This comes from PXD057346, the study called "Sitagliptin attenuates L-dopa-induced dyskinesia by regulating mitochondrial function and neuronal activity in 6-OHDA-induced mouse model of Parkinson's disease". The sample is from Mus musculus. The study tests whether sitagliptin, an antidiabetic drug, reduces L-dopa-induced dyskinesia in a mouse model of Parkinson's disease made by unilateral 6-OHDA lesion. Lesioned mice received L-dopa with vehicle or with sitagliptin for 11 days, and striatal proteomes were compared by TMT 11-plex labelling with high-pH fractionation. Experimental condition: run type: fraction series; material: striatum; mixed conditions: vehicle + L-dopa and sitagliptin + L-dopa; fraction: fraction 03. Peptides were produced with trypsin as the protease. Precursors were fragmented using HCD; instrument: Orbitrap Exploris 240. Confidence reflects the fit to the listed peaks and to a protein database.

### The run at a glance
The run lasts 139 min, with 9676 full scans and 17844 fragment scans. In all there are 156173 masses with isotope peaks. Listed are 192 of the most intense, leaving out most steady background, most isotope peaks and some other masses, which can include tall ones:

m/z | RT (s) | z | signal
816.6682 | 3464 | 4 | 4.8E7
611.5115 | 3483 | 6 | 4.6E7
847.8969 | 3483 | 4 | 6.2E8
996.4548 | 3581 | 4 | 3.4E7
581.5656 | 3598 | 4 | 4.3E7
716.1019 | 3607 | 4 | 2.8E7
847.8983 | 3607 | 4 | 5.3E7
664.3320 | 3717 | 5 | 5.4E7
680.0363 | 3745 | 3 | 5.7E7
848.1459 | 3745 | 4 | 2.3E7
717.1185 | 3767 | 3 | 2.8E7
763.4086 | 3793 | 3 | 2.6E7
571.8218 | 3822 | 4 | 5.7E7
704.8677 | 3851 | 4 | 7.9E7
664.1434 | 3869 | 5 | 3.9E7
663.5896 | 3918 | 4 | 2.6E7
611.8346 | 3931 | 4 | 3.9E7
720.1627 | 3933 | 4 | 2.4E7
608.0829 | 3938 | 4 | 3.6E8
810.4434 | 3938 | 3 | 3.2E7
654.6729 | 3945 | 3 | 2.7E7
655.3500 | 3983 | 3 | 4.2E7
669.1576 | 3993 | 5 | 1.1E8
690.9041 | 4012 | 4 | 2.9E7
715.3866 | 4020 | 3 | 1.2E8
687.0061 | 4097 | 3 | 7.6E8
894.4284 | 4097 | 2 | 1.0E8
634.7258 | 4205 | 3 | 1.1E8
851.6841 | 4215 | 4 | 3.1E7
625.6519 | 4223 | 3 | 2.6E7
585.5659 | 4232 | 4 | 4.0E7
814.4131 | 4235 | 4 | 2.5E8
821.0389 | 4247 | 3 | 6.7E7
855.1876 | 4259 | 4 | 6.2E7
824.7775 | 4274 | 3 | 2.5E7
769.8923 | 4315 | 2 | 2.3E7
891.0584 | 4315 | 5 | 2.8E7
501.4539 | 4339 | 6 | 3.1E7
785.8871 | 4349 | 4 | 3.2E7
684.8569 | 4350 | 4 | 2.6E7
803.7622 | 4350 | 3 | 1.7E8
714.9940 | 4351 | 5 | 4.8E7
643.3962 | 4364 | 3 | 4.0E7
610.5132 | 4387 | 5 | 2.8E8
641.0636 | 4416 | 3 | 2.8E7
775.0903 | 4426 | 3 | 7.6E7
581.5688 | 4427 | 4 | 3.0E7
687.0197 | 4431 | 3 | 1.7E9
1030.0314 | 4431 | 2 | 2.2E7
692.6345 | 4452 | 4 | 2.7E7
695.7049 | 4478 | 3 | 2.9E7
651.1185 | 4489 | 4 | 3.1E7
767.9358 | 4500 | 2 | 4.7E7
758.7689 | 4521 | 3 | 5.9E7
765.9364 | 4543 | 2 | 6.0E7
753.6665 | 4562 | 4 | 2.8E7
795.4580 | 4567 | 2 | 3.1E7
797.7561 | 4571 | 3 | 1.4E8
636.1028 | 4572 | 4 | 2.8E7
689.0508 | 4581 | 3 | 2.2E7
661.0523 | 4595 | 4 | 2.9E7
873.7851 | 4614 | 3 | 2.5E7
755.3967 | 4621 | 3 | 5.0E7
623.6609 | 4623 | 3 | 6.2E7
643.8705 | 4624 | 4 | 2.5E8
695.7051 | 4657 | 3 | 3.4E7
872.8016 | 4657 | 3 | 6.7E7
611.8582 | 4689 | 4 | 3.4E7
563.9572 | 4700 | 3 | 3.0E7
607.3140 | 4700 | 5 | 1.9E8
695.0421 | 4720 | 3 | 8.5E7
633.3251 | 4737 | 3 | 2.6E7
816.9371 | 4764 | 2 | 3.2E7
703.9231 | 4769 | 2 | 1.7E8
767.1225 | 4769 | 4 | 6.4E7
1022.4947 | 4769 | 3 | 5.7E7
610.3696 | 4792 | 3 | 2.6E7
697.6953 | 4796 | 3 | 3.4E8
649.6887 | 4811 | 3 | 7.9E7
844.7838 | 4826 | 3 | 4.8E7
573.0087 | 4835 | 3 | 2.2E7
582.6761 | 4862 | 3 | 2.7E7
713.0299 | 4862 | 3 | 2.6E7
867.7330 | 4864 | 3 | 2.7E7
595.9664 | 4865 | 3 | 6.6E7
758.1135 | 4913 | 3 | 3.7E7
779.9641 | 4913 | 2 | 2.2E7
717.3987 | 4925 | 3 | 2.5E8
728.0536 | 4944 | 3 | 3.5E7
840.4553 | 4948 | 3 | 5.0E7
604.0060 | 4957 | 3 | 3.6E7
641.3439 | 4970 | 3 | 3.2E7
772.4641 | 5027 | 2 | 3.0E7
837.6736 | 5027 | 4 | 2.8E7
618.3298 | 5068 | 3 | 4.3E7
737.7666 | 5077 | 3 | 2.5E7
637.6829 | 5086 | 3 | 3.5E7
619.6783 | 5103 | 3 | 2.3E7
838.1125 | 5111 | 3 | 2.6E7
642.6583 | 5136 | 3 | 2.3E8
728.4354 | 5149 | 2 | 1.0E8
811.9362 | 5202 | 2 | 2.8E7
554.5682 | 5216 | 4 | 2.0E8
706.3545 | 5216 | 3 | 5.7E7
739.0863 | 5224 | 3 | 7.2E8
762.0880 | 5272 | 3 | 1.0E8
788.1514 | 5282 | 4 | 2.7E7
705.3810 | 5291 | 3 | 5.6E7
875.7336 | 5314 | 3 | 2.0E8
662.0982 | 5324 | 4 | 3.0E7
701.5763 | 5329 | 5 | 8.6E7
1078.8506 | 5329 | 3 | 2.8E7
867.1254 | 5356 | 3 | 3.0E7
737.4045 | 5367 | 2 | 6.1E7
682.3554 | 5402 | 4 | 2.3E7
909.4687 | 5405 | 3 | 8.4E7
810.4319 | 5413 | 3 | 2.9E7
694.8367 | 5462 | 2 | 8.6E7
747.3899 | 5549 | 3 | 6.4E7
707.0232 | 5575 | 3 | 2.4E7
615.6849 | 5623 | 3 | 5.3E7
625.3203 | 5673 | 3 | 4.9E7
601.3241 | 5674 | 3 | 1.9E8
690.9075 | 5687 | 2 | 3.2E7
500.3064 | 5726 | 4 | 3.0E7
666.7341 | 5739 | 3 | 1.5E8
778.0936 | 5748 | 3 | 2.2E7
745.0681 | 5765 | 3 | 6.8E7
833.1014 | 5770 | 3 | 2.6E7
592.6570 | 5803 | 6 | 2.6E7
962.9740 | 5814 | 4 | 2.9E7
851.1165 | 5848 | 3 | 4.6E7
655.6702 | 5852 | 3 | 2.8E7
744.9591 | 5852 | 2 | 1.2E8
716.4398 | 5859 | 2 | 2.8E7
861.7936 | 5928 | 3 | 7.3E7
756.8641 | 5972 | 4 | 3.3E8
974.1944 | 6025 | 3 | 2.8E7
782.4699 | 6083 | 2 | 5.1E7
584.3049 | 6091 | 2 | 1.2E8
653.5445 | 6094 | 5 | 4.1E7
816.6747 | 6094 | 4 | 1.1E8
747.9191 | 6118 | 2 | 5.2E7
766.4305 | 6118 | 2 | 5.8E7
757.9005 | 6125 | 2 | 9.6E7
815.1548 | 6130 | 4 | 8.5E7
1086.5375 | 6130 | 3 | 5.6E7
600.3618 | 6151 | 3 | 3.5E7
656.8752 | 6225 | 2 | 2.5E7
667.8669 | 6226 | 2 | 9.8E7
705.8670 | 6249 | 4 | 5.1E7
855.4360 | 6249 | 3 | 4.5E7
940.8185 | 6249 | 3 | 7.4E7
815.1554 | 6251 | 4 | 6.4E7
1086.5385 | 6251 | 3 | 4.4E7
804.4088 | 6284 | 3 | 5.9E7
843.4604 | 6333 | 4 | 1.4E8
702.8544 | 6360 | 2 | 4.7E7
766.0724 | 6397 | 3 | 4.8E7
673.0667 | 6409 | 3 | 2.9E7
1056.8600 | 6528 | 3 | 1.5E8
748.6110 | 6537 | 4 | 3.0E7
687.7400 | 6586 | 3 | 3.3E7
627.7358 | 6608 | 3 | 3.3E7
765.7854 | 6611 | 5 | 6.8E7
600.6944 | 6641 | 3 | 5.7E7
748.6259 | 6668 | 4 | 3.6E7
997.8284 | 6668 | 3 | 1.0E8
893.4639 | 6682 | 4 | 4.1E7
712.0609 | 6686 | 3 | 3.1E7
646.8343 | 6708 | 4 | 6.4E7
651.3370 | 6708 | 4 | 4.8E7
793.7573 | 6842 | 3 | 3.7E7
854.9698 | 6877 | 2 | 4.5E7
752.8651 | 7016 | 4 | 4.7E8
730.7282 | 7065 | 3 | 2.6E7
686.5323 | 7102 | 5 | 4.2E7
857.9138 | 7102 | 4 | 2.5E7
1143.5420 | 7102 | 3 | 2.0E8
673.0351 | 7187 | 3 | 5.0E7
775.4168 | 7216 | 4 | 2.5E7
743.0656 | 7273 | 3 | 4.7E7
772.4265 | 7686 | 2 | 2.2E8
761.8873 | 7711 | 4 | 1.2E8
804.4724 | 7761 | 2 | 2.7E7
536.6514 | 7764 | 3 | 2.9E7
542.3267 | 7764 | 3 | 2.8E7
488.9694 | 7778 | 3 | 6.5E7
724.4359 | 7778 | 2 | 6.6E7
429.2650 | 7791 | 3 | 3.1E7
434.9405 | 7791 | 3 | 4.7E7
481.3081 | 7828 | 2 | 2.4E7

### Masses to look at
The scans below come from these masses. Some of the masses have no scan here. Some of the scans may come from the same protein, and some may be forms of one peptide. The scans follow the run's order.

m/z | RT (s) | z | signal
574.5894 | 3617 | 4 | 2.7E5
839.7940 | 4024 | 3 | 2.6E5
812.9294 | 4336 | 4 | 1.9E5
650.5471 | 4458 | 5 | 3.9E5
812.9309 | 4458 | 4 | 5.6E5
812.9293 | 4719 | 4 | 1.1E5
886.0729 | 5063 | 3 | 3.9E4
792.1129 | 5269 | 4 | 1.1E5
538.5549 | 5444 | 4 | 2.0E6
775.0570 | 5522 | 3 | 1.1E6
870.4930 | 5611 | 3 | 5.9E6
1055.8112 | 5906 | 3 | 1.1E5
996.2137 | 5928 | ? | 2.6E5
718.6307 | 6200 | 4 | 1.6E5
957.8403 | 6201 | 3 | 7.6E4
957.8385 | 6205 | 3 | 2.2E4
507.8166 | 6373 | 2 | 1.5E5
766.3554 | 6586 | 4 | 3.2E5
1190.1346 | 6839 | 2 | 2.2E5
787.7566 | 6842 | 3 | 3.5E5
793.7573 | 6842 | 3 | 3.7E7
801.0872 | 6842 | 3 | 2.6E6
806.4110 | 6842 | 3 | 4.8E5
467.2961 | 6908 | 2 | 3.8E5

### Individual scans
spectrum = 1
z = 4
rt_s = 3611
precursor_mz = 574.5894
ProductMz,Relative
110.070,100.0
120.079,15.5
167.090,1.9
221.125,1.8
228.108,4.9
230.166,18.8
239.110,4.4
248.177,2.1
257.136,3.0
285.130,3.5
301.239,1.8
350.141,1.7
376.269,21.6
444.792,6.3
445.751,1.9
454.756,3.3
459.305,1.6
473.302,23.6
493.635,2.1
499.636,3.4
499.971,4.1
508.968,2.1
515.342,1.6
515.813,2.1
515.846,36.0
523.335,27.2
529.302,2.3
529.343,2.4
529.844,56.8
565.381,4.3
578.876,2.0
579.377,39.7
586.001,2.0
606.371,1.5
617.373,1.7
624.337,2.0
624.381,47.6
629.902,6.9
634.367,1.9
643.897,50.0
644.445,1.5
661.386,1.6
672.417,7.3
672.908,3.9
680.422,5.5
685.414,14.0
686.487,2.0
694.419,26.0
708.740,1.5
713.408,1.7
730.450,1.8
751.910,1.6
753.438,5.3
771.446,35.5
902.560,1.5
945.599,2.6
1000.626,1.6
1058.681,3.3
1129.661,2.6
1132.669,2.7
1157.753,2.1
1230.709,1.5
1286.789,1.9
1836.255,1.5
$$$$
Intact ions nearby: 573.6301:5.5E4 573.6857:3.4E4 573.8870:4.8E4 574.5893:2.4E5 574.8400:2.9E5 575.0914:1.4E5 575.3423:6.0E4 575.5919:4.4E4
Labelled peaks: 376.27 -> y1, 523.34 -> y2, 624.38 -> y3, 771.45 -> y4, 454.76 -> y5^2, 686.49 -> b2, 444.79 -> b4^2, 945.60 -> b5, 473.30 -> b5^2, 1058.68 -> b6, 529.84 -> b6^2, 1157.75 -> b7, 579.38 -> b7^2, 1286.79 -> b8, 643.90 -> b8^2, 694.42 -> b9^2, 508.97 -> b10^3, 606.37 -> y3-H2O, 753.44 -> y4-H2O, 445.75 -> y5-H2O^2, 685.41 -> b9-H2O^2, 301.24 -> a1, 239.11 -> int(TH), 257.14 -> int(HF-CO), 285.13 -> int(HF), 459.31 -> int(K[TMT6plex]T), 617.37 -> int(K[TMT6plex]TTG), 110.07 -> imm. H, 120.08 -> imm. F, 230.17 -> cleaved tag
Candidate: [TMT6plex]-VK[TMT6plex]TTGIVETHFTFK[TMT6plex] 0.99

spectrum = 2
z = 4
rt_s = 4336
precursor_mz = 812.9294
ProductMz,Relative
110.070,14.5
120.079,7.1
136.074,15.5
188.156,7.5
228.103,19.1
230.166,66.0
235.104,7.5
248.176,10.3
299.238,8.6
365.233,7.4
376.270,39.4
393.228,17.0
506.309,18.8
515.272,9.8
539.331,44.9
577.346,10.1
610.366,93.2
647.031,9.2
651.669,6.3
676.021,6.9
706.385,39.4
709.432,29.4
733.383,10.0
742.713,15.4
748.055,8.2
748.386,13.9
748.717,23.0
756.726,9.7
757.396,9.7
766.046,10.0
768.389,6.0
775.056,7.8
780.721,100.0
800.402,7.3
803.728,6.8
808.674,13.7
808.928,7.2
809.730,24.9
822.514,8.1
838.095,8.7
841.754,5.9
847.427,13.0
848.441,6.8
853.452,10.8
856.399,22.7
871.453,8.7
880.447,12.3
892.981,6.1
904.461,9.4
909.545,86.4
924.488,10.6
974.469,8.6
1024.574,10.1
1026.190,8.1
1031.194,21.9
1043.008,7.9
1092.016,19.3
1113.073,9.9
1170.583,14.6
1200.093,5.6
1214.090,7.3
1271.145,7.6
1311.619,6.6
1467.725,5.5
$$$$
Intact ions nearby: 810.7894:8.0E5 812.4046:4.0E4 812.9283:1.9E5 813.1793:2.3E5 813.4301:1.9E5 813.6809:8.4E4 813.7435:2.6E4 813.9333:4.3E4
Labelled peaks: 376.27 -> y1, 539.33 -> y2, 610.37 -> y3, 709.43 -> y4, 822.51 -> y5, 909.55 -> y6, 1024.57 -> y7, 848.44 -> y19^3, 393.23 -> b1, 506.31 -> b2, 577.35 -> b3, 706.39 -> b4, 853.45 -> b5, 924.49 -> b6, 1311.62 -> b10, 1467.73 -> b11, 1113.07 -> b16^2, 1170.58 -> b17^2, 780.72 -> b17^3, 1214.09 -> b18^2, 809.73 -> b18^3, 847.43 -> b19^3, 880.45 -> b20^3, 365.23 -> a1, 808.67 -> precursor-NH3^4, 235.10 -> int(AY), 120.08 -> imm. F, 136.07 -> imm. Y, 230.17 -> cleaved tag, 808.93 -> precursor-NH3^4 isotope
Candidate: [TMT6plex]-YLAEFATGNDRK[TMT6plex]EAAEN[Deamidated]SLVAYK[TMT6plex] 0.99

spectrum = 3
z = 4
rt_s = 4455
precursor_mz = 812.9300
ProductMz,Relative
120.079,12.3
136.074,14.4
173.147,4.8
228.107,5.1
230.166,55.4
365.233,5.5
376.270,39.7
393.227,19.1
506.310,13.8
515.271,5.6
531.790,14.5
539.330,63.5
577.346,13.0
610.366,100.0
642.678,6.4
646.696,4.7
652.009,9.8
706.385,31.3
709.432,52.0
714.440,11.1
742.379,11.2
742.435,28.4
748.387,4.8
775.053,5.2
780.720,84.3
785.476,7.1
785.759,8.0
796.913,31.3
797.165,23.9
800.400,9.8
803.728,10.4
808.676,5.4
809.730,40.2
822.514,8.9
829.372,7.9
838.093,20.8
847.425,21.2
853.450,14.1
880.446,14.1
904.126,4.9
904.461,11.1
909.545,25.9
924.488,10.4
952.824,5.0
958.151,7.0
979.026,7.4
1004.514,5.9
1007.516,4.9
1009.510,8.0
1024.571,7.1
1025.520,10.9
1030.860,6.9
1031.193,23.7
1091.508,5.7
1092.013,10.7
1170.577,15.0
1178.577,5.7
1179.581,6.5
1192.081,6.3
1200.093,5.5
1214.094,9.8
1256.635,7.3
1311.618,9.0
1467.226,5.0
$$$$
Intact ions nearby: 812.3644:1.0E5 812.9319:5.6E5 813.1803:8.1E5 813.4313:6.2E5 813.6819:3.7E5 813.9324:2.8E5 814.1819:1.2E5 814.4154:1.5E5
Same precursor as scan 2, but 2 min later. Shared peaks include that scan's b20^3, y1, y2, y3, y4, y5, y6 and y7.
Labelled peaks: 376.27 -> y1, 539.33 -> y2, 610.37 -> y3, 709.43 -> y4, 822.51 -> y5, 909.55 -> y6, 1024.57 -> y7, 646.70 -> y13^3, 952.82 -> y22^3, 393.23 -> b1, 506.31 -> b2, 577.35 -> b3, 706.39 -> b4, 853.45 -> b5, 924.49 -> b6, 1311.62 -> b10, 652.01 -> b13^3, 742.38 -> b16^3, 1170.58 -> b17^2, 780.72 -> b17^3, 1214.09 -> b18^2, 809.73 -> b18^3, 847.43 -> b19^3, 880.45 -> b20^3, 904.13 -> b21^3, 1007.52 -> b7-H2O, 1178.58 -> b9-H2O, 1004.51 -> b14-NH3^2, 365.23 -> a1, 808.68 -> precursor-NH3^4, 120.08 -> imm. F, 136.07 -> imm. Y, 230.17 -> cleaved tag, 904.46 -> b21^3 isotope, 1179.58 -> b9-H2O isotope
Candidate: [TMT6plex]-YLAEFATGNDRK[TMT6plex]EAAEN[Deamidated]SLVAYK[TMT6plex] 0.90

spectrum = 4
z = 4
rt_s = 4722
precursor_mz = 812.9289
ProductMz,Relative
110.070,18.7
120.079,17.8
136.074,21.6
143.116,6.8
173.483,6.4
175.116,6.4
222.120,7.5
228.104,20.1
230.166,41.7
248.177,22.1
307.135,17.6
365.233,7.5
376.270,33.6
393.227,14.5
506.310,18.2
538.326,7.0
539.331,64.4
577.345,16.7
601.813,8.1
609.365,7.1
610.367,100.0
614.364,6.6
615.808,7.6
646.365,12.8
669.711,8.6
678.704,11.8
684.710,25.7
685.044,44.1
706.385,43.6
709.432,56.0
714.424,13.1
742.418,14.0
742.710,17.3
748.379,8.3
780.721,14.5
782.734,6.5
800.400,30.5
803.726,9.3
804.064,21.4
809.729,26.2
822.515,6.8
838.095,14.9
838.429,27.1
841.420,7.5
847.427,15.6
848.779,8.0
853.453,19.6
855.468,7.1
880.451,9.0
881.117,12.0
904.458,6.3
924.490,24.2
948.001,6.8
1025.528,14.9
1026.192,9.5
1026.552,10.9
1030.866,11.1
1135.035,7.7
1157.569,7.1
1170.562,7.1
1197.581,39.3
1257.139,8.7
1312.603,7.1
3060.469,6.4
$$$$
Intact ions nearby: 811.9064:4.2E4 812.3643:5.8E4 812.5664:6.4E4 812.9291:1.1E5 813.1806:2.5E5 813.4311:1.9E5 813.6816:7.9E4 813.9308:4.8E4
Same precursor as scan 2, but 6 min later. A modification may sit on another residue here, which would move the fragments between the two sites. Recurring here: scan 2's b18^3, b19^3, b20^3, y1, y2, y3, y4 and y5.
Labelled peaks: 376.27 -> y1, 539.33 -> y2, 610.37 -> y3, 709.43 -> y4, 822.52 -> y5, 646.37 -> y13^3, 1026.55 -> y14^2, 684.71 -> y14^3, 393.23 -> b1, 506.31 -> b2, 577.35 -> b3, 706.39 -> b4, 853.45 -> b5, 924.49 -> b6, 1025.53 -> b7, 1197.58 -> b9, 1312.60 -> b10, 742.71 -> b16^3, 780.72 -> b17^3, 809.73 -> b18^3, 847.43 -> b19^3, 880.45 -> b20^3, 365.23 -> a1, 120.08 -> imm. F, 136.07 -> imm. Y, 230.17 -> cleaved tag, 685.04 -> y14^3 isotope
Candidate: [TMT6plex]-YLAEFATGN[Deamidated]DRK[TMT6plex]EAAENSLVAYK[TMT6plex] 0.98

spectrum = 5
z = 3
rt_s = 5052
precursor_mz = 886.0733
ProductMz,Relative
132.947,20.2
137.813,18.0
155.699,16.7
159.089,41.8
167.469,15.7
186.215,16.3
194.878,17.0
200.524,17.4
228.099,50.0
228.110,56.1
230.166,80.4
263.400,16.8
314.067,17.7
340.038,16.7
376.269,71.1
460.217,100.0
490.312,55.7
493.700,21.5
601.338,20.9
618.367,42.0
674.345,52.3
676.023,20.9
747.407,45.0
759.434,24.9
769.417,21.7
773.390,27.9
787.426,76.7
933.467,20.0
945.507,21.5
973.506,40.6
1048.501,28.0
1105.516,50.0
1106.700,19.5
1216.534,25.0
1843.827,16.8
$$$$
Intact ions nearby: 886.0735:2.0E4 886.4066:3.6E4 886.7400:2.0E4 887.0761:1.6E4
Labelled peaks: 376.27 -> y1, 490.31 -> y2, 618.37 -> y3, 747.41 -> y4, 933.47 -> y6, 1048.50 -> y7, 1105.52 -> y8, 460.22 -> b2, 674.35 -> b4, 787.43 -> b5, 973.51 -> b6, 601.34 -> y3-NH3, 1216.53 -> y9-NH3, 769.42 -> b5-H2O, 759.43 -> a5, 945.51 -> a6, 159.09 -> imm. W, 230.17 -> cleaved tag
Candidate: [TMT6plex]-DN[Deamidated]LTLWTSDM[Oxidation]QGDGEEQNK[TMT6plex] 0.95

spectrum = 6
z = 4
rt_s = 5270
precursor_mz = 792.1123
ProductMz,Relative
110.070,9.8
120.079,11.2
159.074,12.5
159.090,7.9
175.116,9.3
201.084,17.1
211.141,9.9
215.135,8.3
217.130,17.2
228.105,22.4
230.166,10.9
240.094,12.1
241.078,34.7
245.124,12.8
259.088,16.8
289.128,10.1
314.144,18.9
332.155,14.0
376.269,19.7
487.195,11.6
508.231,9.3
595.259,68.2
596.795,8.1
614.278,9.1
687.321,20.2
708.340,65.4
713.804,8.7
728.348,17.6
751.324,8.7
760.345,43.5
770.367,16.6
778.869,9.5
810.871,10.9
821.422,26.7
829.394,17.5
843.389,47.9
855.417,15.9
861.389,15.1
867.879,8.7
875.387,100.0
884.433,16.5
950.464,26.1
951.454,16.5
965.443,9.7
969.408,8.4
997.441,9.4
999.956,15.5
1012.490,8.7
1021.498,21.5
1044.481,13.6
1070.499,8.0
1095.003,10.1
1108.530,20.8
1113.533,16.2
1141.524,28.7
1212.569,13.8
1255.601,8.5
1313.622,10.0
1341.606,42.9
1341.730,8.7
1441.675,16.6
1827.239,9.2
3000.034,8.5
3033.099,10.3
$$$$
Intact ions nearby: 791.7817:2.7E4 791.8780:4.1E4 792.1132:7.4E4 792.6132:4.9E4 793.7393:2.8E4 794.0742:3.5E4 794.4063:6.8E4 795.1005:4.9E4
Labelled peaks: 175.12 -> y1, 508.23 -> y4, 595.26 -> y5, 708.34 -> y6, 821.42 -> y7, 950.46 -> y8, 1021.50 -> y9, 1108.53 -> y10, 1255.60 -> y11, 751.32 -> b4, 596.80 -> b8^2, 289.13 -> y2-NH3, 687.32 -> b4-CH4SO, 314.14 -> int(PFS-H2O), 332.16 -> int(PFS), 120.08 -> imm. F, 230.17 -> cleaved tag
Candidate: [TMT6plex]-M[Oxidation]VC[Carbamidomethyl]DVVSRM[Oxidation]EDTEPFSAELLSAMMR 0.90

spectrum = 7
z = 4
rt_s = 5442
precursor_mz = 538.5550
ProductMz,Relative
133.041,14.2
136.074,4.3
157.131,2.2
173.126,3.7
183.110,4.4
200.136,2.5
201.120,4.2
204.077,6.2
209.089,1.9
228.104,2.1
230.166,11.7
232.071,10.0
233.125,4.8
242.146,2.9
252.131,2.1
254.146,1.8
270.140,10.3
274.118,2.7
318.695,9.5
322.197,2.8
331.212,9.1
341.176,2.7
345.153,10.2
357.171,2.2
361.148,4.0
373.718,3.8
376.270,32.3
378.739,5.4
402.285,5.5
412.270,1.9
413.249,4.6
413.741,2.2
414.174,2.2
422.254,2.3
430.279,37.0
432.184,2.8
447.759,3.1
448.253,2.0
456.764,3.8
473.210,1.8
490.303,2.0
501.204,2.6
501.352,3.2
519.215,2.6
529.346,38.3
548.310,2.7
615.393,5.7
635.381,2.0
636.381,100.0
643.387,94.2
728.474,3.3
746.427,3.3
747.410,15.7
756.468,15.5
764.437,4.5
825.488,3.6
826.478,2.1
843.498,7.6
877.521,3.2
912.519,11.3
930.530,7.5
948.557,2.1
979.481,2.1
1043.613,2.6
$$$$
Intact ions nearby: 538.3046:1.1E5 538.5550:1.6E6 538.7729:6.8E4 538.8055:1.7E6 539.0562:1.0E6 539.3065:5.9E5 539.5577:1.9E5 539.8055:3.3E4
Labelled peaks: 376.27 -> y1, 636.38 -> y3, 318.70 -> y3^2, 764.44 -> y4, 877.52 -> y5, 948.56 -> y6, 331.21 -> b1, 430.28 -> b2, 529.35 -> b3, 643.39 -> b4, 756.47 -> b5, 843.50 -> b6, 930.53 -> b7, 1043.61 -> b8, 746.43 -> y4-H2O, 747.41 -> y4-NH3, 412.27 -> b2-H2O, 825.49 -> b6-H2O, 826.48 -> b6-NH3, 912.52 -> b7-H2O, 402.29 -> a2, 501.35 -> a3, 615.39 -> a4, 728.47 -> a5, 173.13 -> int(IS-CO), 183.11 -> int(IS-H2O), 201.12 -> int(IS), 204.08 -> int(C[Carbamidomethyl]A-CO), 232.07 -> int(C[Carbamidomethyl]A), 242.15 -> int(LQ), 274.12 -> int(LC[Carbamidomethyl]), 345.15 -> int(LC[Carbamidomethyl]A), 361.15 -> int(SLC[Carbamidomethyl]), 432.18 -> int(SLC[Carbamidomethyl]A), 473.21 -> int(C[Carbamidomethyl]ALQ), 133.04 -> imm. C(cam), 136.07 -> imm. Y, 230.17 -> cleaved tag
Candidate: [TMT6plex]-TVVNISSLC[Carbamidomethyl]ALQPYK[TMT6plex] 0.99

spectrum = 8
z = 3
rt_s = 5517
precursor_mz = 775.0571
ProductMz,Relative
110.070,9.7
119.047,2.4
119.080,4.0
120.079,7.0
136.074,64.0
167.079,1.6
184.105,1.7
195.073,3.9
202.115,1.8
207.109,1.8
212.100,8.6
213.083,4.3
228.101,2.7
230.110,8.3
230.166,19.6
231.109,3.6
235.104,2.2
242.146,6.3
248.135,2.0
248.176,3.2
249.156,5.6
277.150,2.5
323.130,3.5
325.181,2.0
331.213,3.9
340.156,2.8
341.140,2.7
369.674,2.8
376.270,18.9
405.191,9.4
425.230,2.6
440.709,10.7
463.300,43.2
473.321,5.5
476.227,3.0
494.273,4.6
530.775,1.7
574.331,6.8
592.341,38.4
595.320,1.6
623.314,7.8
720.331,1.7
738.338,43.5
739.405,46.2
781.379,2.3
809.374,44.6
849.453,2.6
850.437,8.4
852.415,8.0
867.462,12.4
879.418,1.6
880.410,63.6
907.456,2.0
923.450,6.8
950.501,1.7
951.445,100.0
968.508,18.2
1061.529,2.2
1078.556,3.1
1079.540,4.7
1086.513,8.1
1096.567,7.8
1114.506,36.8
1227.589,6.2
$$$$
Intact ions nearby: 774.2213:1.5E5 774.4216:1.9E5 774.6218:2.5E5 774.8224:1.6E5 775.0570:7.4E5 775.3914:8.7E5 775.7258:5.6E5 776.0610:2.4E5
Labelled peaks: 376.27 -> y1, 463.30 -> y2, 592.34 -> y3, 739.41 -> y4, 867.46 -> y5, 968.51 -> y6, 1096.57 -> y7, 331.21 -> b1, 494.27 -> b2, 623.31 -> b3, 738.34 -> b4, 809.37 -> b5, 880.41 -> b6, 951.45 -> b7, 1114.51 -> b8, 1227.59 -> b9, 574.33 -> y3-H2O, 849.45 -> y5-H2O, 850.44 -> y5-NH3, 425.23 -> y5-H2O^2, 950.50 -> y6-H2O, 1078.56 -> y7-H2O, 1079.54 -> y7-NH3, 720.33 -> b4-H2O, 595.32 -> a3, 781.38 -> a5, 852.42 -> a6, 923.45 -> a7, 1086.51 -> a8, 202.12 -> int(QT-CO), 207.11 -> int(AY-CO), 212.10 -> int(QT-H2O), 230.11 -> int(QT), 235.10 -> int(AY), 242.15 -> int(IQ), 249.16 -> int(YI-CO), 277.15 -> int(YI), 120.08 -> imm. F, 136.07 -> imm. Y, 230.17 -> cleaved tag
Candidate: [TMT6plex]-TYEDAAAYIQTQFESK[TMT6plex] 0.99

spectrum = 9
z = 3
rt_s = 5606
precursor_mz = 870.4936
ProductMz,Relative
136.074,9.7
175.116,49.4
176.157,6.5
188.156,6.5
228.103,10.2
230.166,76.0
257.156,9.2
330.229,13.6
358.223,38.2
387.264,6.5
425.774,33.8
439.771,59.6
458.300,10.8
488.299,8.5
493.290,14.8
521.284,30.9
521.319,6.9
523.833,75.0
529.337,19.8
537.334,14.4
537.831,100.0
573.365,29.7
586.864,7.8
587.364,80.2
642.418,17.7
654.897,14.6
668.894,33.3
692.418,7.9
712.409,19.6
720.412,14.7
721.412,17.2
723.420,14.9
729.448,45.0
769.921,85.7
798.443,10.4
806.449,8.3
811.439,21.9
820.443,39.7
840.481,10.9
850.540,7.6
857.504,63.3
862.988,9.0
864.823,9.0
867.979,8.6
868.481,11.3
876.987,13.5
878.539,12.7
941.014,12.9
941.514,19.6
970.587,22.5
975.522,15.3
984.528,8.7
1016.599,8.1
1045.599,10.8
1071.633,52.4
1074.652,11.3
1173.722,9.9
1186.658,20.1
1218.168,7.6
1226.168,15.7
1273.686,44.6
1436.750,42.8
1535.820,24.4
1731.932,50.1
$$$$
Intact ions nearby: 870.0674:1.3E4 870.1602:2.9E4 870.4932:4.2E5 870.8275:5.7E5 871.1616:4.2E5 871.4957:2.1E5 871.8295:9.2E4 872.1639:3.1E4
Labelled peaks: 175.12 -> y1, 387.26 -> y3, 458.30 -> y4, 529.34 -> y5, 642.42 -> y6, 729.45 -> y7, 857.50 -> y8, 970.59 -> y9, 1071.63 -> y10, 1186.66 -> y11, 1273.69 -> y12, 1436.75 -> y13, 1535.82 -> y14, 1731.93 -> y16, 358.22 -> b1, 521.28 -> b2, 878.54 -> b3, 439.77 -> b3^2, 488.30 -> b4^2, 1074.65 -> b5, 537.83 -> b5^2, 1173.72 -> b6, 587.36 -> b6^2, 668.89 -> b7^2, 712.41 -> b8^2, 769.92 -> b9^2, 820.44 -> b10^2, 876.99 -> b11^2, 941.01 -> b12^2, 984.53 -> b13^2, 257.16 -> y2-NH3, 840.48 -> y8-NH3, 811.44 -> b10-H2O^2, 867.98 -> b11-H2O^2, 975.52 -> b13-H2O^2, 330.23 -> a1, 493.29 -> a2, 850.54 -> a3, 864.82 -> precursor-NH3^3, 521.32 -> int(YK[TMT6plex]), 136.07 -> imm. Y, 230.17 -> cleaved tag, 868.48 -> b11-H2O^2 isotope, 941.51 -> b12^2 isotope
Candidate: [TMT6plex]-QYK[TMT6plex]PVVYSN[Deamidated]TIQSLAAIVR 0.99

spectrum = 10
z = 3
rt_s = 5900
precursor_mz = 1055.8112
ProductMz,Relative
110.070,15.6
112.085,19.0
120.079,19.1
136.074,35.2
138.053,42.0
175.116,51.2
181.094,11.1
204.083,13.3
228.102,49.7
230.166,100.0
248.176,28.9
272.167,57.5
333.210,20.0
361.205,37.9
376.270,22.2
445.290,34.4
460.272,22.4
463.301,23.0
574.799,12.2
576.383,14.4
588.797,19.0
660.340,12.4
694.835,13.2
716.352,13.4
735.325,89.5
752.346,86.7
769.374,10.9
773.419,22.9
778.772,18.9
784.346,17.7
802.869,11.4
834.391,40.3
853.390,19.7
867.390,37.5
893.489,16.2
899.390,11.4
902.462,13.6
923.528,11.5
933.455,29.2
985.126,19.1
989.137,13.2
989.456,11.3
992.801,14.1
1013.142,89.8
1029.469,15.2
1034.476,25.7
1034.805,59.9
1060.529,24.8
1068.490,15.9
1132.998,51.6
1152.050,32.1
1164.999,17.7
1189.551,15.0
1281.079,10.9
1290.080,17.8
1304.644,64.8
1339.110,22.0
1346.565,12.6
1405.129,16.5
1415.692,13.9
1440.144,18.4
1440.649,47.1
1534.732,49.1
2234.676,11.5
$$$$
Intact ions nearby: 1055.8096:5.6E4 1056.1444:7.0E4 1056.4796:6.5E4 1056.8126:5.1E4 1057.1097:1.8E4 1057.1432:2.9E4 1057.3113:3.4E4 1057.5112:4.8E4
Labelled peaks: 175.12 -> y1, 361.21 -> b1, 460.27 -> b2, 735.33 -> b4, 834.39 -> b5, 933.46 -> b6, 588.80 -> b8^2, 784.35 -> b11^2, 899.39 -> b13^2, 1165.00 -> b18^2, 660.34 -> y6-CH4SO, 773.42 -> y7-CH4SO, 902.46 -> y8-CH4SO, 1060.53 -> y10-CH4SO, 1304.64 -> y12-CH4SO, 1534.73 -> y14-CH4SO, 333.21 -> a1, 1034.48 -> precursor-CH4SO^3, 112.09 -> imm. R-NH3, 120.08 -> imm. F, 230.17 -> cleaved tag, 1034.81 -> precursor-CH4SO^3 isotope
Candidate: [TMT6plex]-MVC[Carbamidomethyl]DVVSRM[Oxidation]EDTEPFSAELLSAM[Oxidation]MR 0.45 or [TMT6plex]-MVC[Carbamidomethyl]DVVSRM[Oxidation]EDTEPFSAELLSAMM[Oxidation]R 0.40
The site of the modification is ambiguous.

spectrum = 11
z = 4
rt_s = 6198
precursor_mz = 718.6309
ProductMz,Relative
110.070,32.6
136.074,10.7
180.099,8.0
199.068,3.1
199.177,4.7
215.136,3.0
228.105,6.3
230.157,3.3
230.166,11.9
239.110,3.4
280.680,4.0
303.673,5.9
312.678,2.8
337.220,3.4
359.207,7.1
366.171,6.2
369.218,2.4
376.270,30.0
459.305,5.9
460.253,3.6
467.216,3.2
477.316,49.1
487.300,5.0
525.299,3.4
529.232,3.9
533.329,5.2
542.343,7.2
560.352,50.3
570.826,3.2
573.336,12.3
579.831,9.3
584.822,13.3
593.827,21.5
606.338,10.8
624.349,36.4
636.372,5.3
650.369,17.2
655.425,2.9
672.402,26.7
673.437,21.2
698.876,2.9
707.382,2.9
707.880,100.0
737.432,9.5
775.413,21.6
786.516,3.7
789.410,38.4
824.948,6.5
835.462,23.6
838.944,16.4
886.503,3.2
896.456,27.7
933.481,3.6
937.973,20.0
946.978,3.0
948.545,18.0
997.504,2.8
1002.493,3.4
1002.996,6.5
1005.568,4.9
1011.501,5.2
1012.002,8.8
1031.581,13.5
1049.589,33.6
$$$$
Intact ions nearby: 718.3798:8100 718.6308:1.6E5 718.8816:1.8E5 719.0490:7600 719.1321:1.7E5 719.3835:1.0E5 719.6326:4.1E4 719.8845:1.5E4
Labelled peaks: 376.27 -> y1, 477.32 -> y2, 624.35 -> y3, 312.68 -> y3^2, 737.43 -> y4, 369.22 -> y4^2, 359.21 -> b1, 460.25 -> b2, 573.34 -> b3, 672.40 -> b4, 835.46 -> b5, 948.55 -> b6, 1049.59 -> b7, 593.83 -> b8^2, 650.37 -> b9^2, 707.88 -> b10^2, 789.41 -> b11^2, 838.94 -> b12^2, 896.46 -> b13^2, 946.98 -> b14^2, 1011.50 -> b15^2, 459.31 -> y2-H2O, 230.16 -> y2-H2O^2, 560.35 -> y3-CH4SO, 606.34 -> y3-H2O, 280.68 -> y3-CH4SO^2, 303.67 -> y3-H2O^2, 673.44 -> y4-CH4SO, 337.22 -> y4-CH4SO^2, 786.52 -> y5-CH4SO, 1031.58 -> b7-H2O, 584.82 -> b8-H2O^2, 698.88 -> b10-H2O^2, 937.97 -> b14-H2O^2, 1002.49 -> b15-H2O^2, 215.14 -> int(TL), 239.11 -> int(TH), 366.17 -> int(HLD), 467.22 -> int(THLD), 529.23 -> int(HLDY), 110.07 -> imm. H, 136.07 -> imm. Y, 230.17 -> cleaved tag, 1003.00 -> b15-H2O^2 isotope, 1012.00 -> b15^2 isotope
Candidate: [TMT6plex]-ETLVYLTHLDYVDTEIIM[Oxidation]TK[TMT6plex] 0.99

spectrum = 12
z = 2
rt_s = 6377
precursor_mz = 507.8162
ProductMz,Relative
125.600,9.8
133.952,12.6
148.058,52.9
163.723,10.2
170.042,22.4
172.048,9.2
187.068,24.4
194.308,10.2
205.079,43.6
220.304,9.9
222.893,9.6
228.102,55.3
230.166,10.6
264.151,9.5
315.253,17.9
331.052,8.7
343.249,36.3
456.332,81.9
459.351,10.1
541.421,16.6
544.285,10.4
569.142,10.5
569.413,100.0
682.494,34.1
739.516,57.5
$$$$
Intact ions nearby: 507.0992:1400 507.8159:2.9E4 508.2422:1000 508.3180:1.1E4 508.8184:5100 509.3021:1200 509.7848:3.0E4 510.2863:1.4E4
Labelled peaks: 148.06 -> y1, 205.08 -> y2, 343.25 -> b1, 456.33 -> b2, 569.41 -> b3, 682.49 -> b4, 739.52 -> b5, 187.07 -> y2-H2O, 315.25 -> a1, 541.42 -> a3, 230.17 -> cleaved tag
Candidate: [TMT6plex]-LLLLGAGE 0.90 or [TMT6plex]-ILLLGAGE 0.05
Mass alone cannot separate the I and L versions.

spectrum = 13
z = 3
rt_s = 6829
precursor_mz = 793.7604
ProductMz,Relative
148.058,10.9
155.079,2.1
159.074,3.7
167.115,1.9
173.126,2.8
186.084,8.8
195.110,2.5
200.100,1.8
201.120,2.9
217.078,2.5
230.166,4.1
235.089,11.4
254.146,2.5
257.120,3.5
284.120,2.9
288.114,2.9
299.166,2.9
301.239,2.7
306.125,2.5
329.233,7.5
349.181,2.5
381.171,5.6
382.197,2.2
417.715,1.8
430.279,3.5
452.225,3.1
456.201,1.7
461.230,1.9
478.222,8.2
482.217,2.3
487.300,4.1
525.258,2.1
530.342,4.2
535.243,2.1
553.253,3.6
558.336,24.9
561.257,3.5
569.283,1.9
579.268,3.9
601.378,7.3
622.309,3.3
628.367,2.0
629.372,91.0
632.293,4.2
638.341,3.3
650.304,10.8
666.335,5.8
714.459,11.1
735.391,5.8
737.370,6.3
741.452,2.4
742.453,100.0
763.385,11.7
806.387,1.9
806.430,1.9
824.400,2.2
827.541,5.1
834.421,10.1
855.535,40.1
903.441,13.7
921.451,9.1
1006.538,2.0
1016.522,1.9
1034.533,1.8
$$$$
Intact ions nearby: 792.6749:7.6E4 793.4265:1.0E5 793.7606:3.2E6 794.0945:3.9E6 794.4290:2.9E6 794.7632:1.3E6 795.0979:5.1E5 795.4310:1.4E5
Labelled peaks: 148.06 -> y1, 235.09 -> y2, 306.13 -> y3, 329.23 -> b1, 430.28 -> b2, 487.30 -> b3, 558.34 -> b4, 629.37 -> b5, 742.45 -> b6, 855.54 -> b7, 217.08 -> y2-H2O, 288.11 -> y3-H2O, 301.24 -> a1, 530.34 -> a4, 601.38 -> a5, 714.46 -> a6, 827.54 -> a7, 155.08 -> int(PG), 159.07 -> int(TG), 167.12 -> int(PP-CO), 173.13 -> int(SL-CO), 186.08 -> int(GQ), 195.11 -> int(PP), 200.10 -> int(QA), 201.12 -> int(SL), 257.12 -> int(GQA), 284.12 -> int(PGE), 299.17 -> int(LGQ), 349.18 -> int(PPPG), 381.17 -> int(PPGE), 456.20 -> int(PGETA), 478.22 -> int(PPPGE), 482.22 -> int(PPGET), 553.25 -> int(PPGETA), 569.28 -> int(PGETAL), 579.27 -> int(PPPGET), 230.17 -> cleaved tag
Candidate: [TMT6plex]-VTGAALIPPPGETALASLGQASE 0.90

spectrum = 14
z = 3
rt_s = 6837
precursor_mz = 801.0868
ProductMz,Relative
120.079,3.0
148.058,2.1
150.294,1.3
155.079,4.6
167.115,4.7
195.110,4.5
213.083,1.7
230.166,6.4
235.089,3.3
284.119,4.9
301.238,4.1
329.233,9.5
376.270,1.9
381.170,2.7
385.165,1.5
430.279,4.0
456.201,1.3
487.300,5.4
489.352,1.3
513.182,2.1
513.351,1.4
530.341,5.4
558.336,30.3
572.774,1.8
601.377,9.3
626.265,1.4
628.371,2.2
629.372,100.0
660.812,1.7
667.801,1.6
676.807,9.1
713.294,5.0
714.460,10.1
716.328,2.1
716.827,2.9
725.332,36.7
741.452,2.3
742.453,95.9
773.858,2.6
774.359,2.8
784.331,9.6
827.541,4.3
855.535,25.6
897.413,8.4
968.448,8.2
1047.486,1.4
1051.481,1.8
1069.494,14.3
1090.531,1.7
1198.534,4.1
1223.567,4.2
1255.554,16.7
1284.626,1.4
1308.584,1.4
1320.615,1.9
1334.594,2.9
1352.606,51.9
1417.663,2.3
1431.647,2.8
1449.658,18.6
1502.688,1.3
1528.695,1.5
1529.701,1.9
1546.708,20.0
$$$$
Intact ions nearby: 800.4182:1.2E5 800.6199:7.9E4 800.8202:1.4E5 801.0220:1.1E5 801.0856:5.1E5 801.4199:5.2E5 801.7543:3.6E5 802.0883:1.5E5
Labelled peaks: -
Candidate: no peptide assigned

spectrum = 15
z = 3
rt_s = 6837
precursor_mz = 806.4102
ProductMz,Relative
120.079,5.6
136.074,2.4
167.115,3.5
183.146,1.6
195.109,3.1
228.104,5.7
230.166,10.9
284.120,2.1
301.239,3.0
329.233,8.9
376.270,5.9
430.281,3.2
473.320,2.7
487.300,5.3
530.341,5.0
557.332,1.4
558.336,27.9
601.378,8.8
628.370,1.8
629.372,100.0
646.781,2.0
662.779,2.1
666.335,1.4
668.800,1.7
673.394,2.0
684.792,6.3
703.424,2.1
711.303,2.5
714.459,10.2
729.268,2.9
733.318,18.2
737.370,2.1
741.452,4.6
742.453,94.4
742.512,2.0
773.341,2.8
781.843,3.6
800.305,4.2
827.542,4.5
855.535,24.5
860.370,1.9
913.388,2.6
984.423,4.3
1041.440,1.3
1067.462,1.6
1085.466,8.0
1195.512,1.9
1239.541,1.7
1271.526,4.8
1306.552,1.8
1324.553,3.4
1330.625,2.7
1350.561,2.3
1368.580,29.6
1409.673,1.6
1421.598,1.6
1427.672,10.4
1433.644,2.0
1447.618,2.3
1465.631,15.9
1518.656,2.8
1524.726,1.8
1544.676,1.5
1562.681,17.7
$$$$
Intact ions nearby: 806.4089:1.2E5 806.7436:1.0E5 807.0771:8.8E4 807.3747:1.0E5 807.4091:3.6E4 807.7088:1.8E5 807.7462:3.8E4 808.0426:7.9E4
Compared with scan 13, the neutral mass is about 37.95 Da heavier. The peaks in common include that scan's b1, b2, b3, b4, b5, b6 and b7.
Labelled peaks: 729.27 -> y7, 800.31 -> y8, 913.39 -> y9, 984.42 -> y10, 1085.47 -> y11, 1271.53 -> y13, 1368.58 -> y14, 1465.63 -> y15, 1562.68 -> y16, 329.23 -> b1, 430.28 -> b2, 487.30 -> b3, 558.34 -> b4, 629.37 -> b5, 742.45 -> b6, 855.54 -> b7, 1067.46 -> y11-H2O, 1350.56 -> y14-H2O, 1447.62 -> y15-H2O, 1544.68 -> y16-H2O, 301.24 -> a1, 530.34 -> a4, 601.38 -> a5, 714.46 -> a6, 827.54 -> a7, 167.12 -> int(PP-CO), 195.11 -> int(PP), 284.12 -> int(PGE), 230.17 -> cleaved tag
Candidate: [TMT6plex]-VTGAALIPPPGETALASLGQASE and a calcium ion in place of two protons (+37.947 Da), position not fixed by the fragments 0.90

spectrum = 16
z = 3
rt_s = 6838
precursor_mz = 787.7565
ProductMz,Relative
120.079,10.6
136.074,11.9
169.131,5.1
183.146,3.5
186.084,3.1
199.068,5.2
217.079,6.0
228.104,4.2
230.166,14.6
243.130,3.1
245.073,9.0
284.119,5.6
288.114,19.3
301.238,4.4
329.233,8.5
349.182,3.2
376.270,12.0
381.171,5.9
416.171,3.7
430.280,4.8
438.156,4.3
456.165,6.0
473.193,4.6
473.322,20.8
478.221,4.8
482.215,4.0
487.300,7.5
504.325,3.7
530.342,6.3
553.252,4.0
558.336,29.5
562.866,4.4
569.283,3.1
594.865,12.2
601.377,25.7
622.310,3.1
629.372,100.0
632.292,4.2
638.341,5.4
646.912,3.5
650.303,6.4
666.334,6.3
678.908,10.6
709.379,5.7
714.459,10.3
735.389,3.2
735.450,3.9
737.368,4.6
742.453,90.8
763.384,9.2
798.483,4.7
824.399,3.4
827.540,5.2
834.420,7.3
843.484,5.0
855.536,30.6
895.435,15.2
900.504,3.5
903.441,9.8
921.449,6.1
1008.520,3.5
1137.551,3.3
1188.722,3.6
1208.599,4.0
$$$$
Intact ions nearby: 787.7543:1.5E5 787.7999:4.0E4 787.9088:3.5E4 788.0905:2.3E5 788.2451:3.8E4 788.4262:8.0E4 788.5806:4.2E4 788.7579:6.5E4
Against scan 13, the neutral mass is about 18.01 Da lighter. The peaks in common include that scan's b1, b2, b3, b4, b5, b6 and b7. Moved by the same mass: scan 13's y2 to 217.08, y3 to 288.11.
Labelled peaks: 217.08 -> y2, 288.11 -> y3, 416.17 -> y4, 473.19 -> y5, 329.23 -> b1, 430.28 -> b2, 487.30 -> b3, 558.34 -> b4, 629.37 -> b5, 742.45 -> b6, 855.54 -> b7, 199.07 -> y2-H2O, 456.17 -> y5-NH3, 301.24 -> a1, 530.34 -> a4, 601.38 -> a5, 714.46 -> a6, 827.54 -> a7, 186.08 -> int(GQ), 284.12 -> int(PGE), 349.18 -> int(PPPG), 381.17 -> int(PPGE), 478.22 -> int(PPPGE), 482.22 -> int(PPGET), 553.25 -> int(PPGETA), 569.28 -> int(PGETAL), 230.17 -> cleaved tag
Candidate: [TMT6plex]-VTGAALIPPPGETALASLGQAS[Dehydrated]E 0.70 or [TMT6plex]-VTGAALIPPPGETALASLGQASE[Dehydrated] 0.20
The site of the modification is ambiguous.

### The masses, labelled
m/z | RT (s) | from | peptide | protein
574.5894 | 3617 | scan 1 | [TMT6plex]-VK[TMT6plex]TTGIVETHFTFK[TMT6plex] | Gnao1 (or a close relative)
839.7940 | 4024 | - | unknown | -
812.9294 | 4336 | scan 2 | [TMT6plex]-YLAEFATGNDRK[TMT6plex]EAAEN[Deamidated]SLVAYK[TMT6plex] | Ywhae
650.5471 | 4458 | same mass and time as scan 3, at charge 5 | [TMT6plex]-YLAEFATGNDRK[TMT6plex]EAAEN[Deamidated]SLVAYK[TMT6plex] | Ywhae
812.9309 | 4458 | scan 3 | [TMT6plex]-YLAEFATGNDRK[TMT6plex]EAAEN[Deamidated]SLVAYK[TMT6plex] | Ywhae
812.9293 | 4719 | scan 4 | [TMT6plex]-YLAEFATGN[Deamidated]DRK[TMT6plex]EAAENSLVAYK[TMT6plex] | Ywhae
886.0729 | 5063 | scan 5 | [TMT6plex]-DN[Deamidated]LTLWTSDM[Oxidation]QGDGEEQNK[TMT6plex] | Ywhae
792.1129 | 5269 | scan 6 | [TMT6plex]-M[Oxidation]VC[Carbamidomethyl]DVVSRM[Oxidation]EDTEPFSAELLSAMMR | Gnao1
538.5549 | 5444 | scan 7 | [TMT6plex]-TVVNISSLC[Carbamidomethyl]ALQPYK[TMT6plex] | Spr
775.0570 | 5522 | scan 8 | [TMT6plex]-TYEDAAAYIQTQFESK[TMT6plex] | Gnao1
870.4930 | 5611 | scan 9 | [TMT6plex]-QYK[TMT6plex]PVVYSN[Deamidated]TIQSLAAIVR | Gnao1
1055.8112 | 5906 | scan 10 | [TMT6plex]-MVC[Carbamidomethyl]DVVSRM[Oxidation]EDTEPFSAELLSAM[Oxidation]MR (site uncertain) | Gnao1
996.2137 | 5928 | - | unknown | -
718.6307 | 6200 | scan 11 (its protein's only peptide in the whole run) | [TMT6plex]-ETLVYLTHLDYVDTEIIM[Oxidation]TK[TMT6plex] | Xpo1 (rests on one peptide)
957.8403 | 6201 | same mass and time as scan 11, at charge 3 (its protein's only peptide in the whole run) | [TMT6plex]-ETLVYLTHLDYVDTEIIM[Oxidation]TK[TMT6plex] | Xpo1 (rests on one peptide)
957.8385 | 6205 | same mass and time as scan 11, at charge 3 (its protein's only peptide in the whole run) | [TMT6plex]-ETLVYLTHLDYVDTEIIM[Oxidation]TK[TMT6plex] | Xpo1 (rests on one peptide)
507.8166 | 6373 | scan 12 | [TMT6plex]-LLLLGAGE | Gnao1 (or a close relative)
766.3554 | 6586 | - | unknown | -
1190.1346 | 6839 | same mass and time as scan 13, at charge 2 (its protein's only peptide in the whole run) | [TMT6plex]-VTGAALIPPPGETALASLGQASE | Ndufaf3 (rests on one peptide)
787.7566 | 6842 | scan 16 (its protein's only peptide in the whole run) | [TMT6plex]-VTGAALIPPPGETALASLGQAS[Dehydrated]E (site uncertain) | Ndufaf3 (rests on one peptide)
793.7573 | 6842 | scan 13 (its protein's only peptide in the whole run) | [TMT6plex]-VTGAALIPPPGETALASLGQASE | Ndufaf3 (rests on one peptide)
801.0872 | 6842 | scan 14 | unknown | -
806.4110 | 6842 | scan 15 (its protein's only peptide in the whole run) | [TMT6plex]-VTGAALIPPPGETALASLGQASE with a calcium ion in place of two protons (+37.947 Da) (unlocalised) | Ndufaf3 (rests on one peptide)
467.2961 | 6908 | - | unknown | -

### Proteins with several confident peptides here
- Scans 1, 6, 8, 9, 10 and 12: 5 peptides of Guanine nucleotide-binding protein G(o) subunit alpha (Gnao1, P18872). These scans cover residues 36-43, 68-86, 106-130, 180-193 and 296-311 of its 354 residues. 2 of the peptides could also come from a close relative.
- Scans 2, 3, 4 and 5: 2 peptides of 14-3-3 protein epsilon (Ywhae, P62259). These scans cover residues 131-153 and 226-244 of its 255 residues.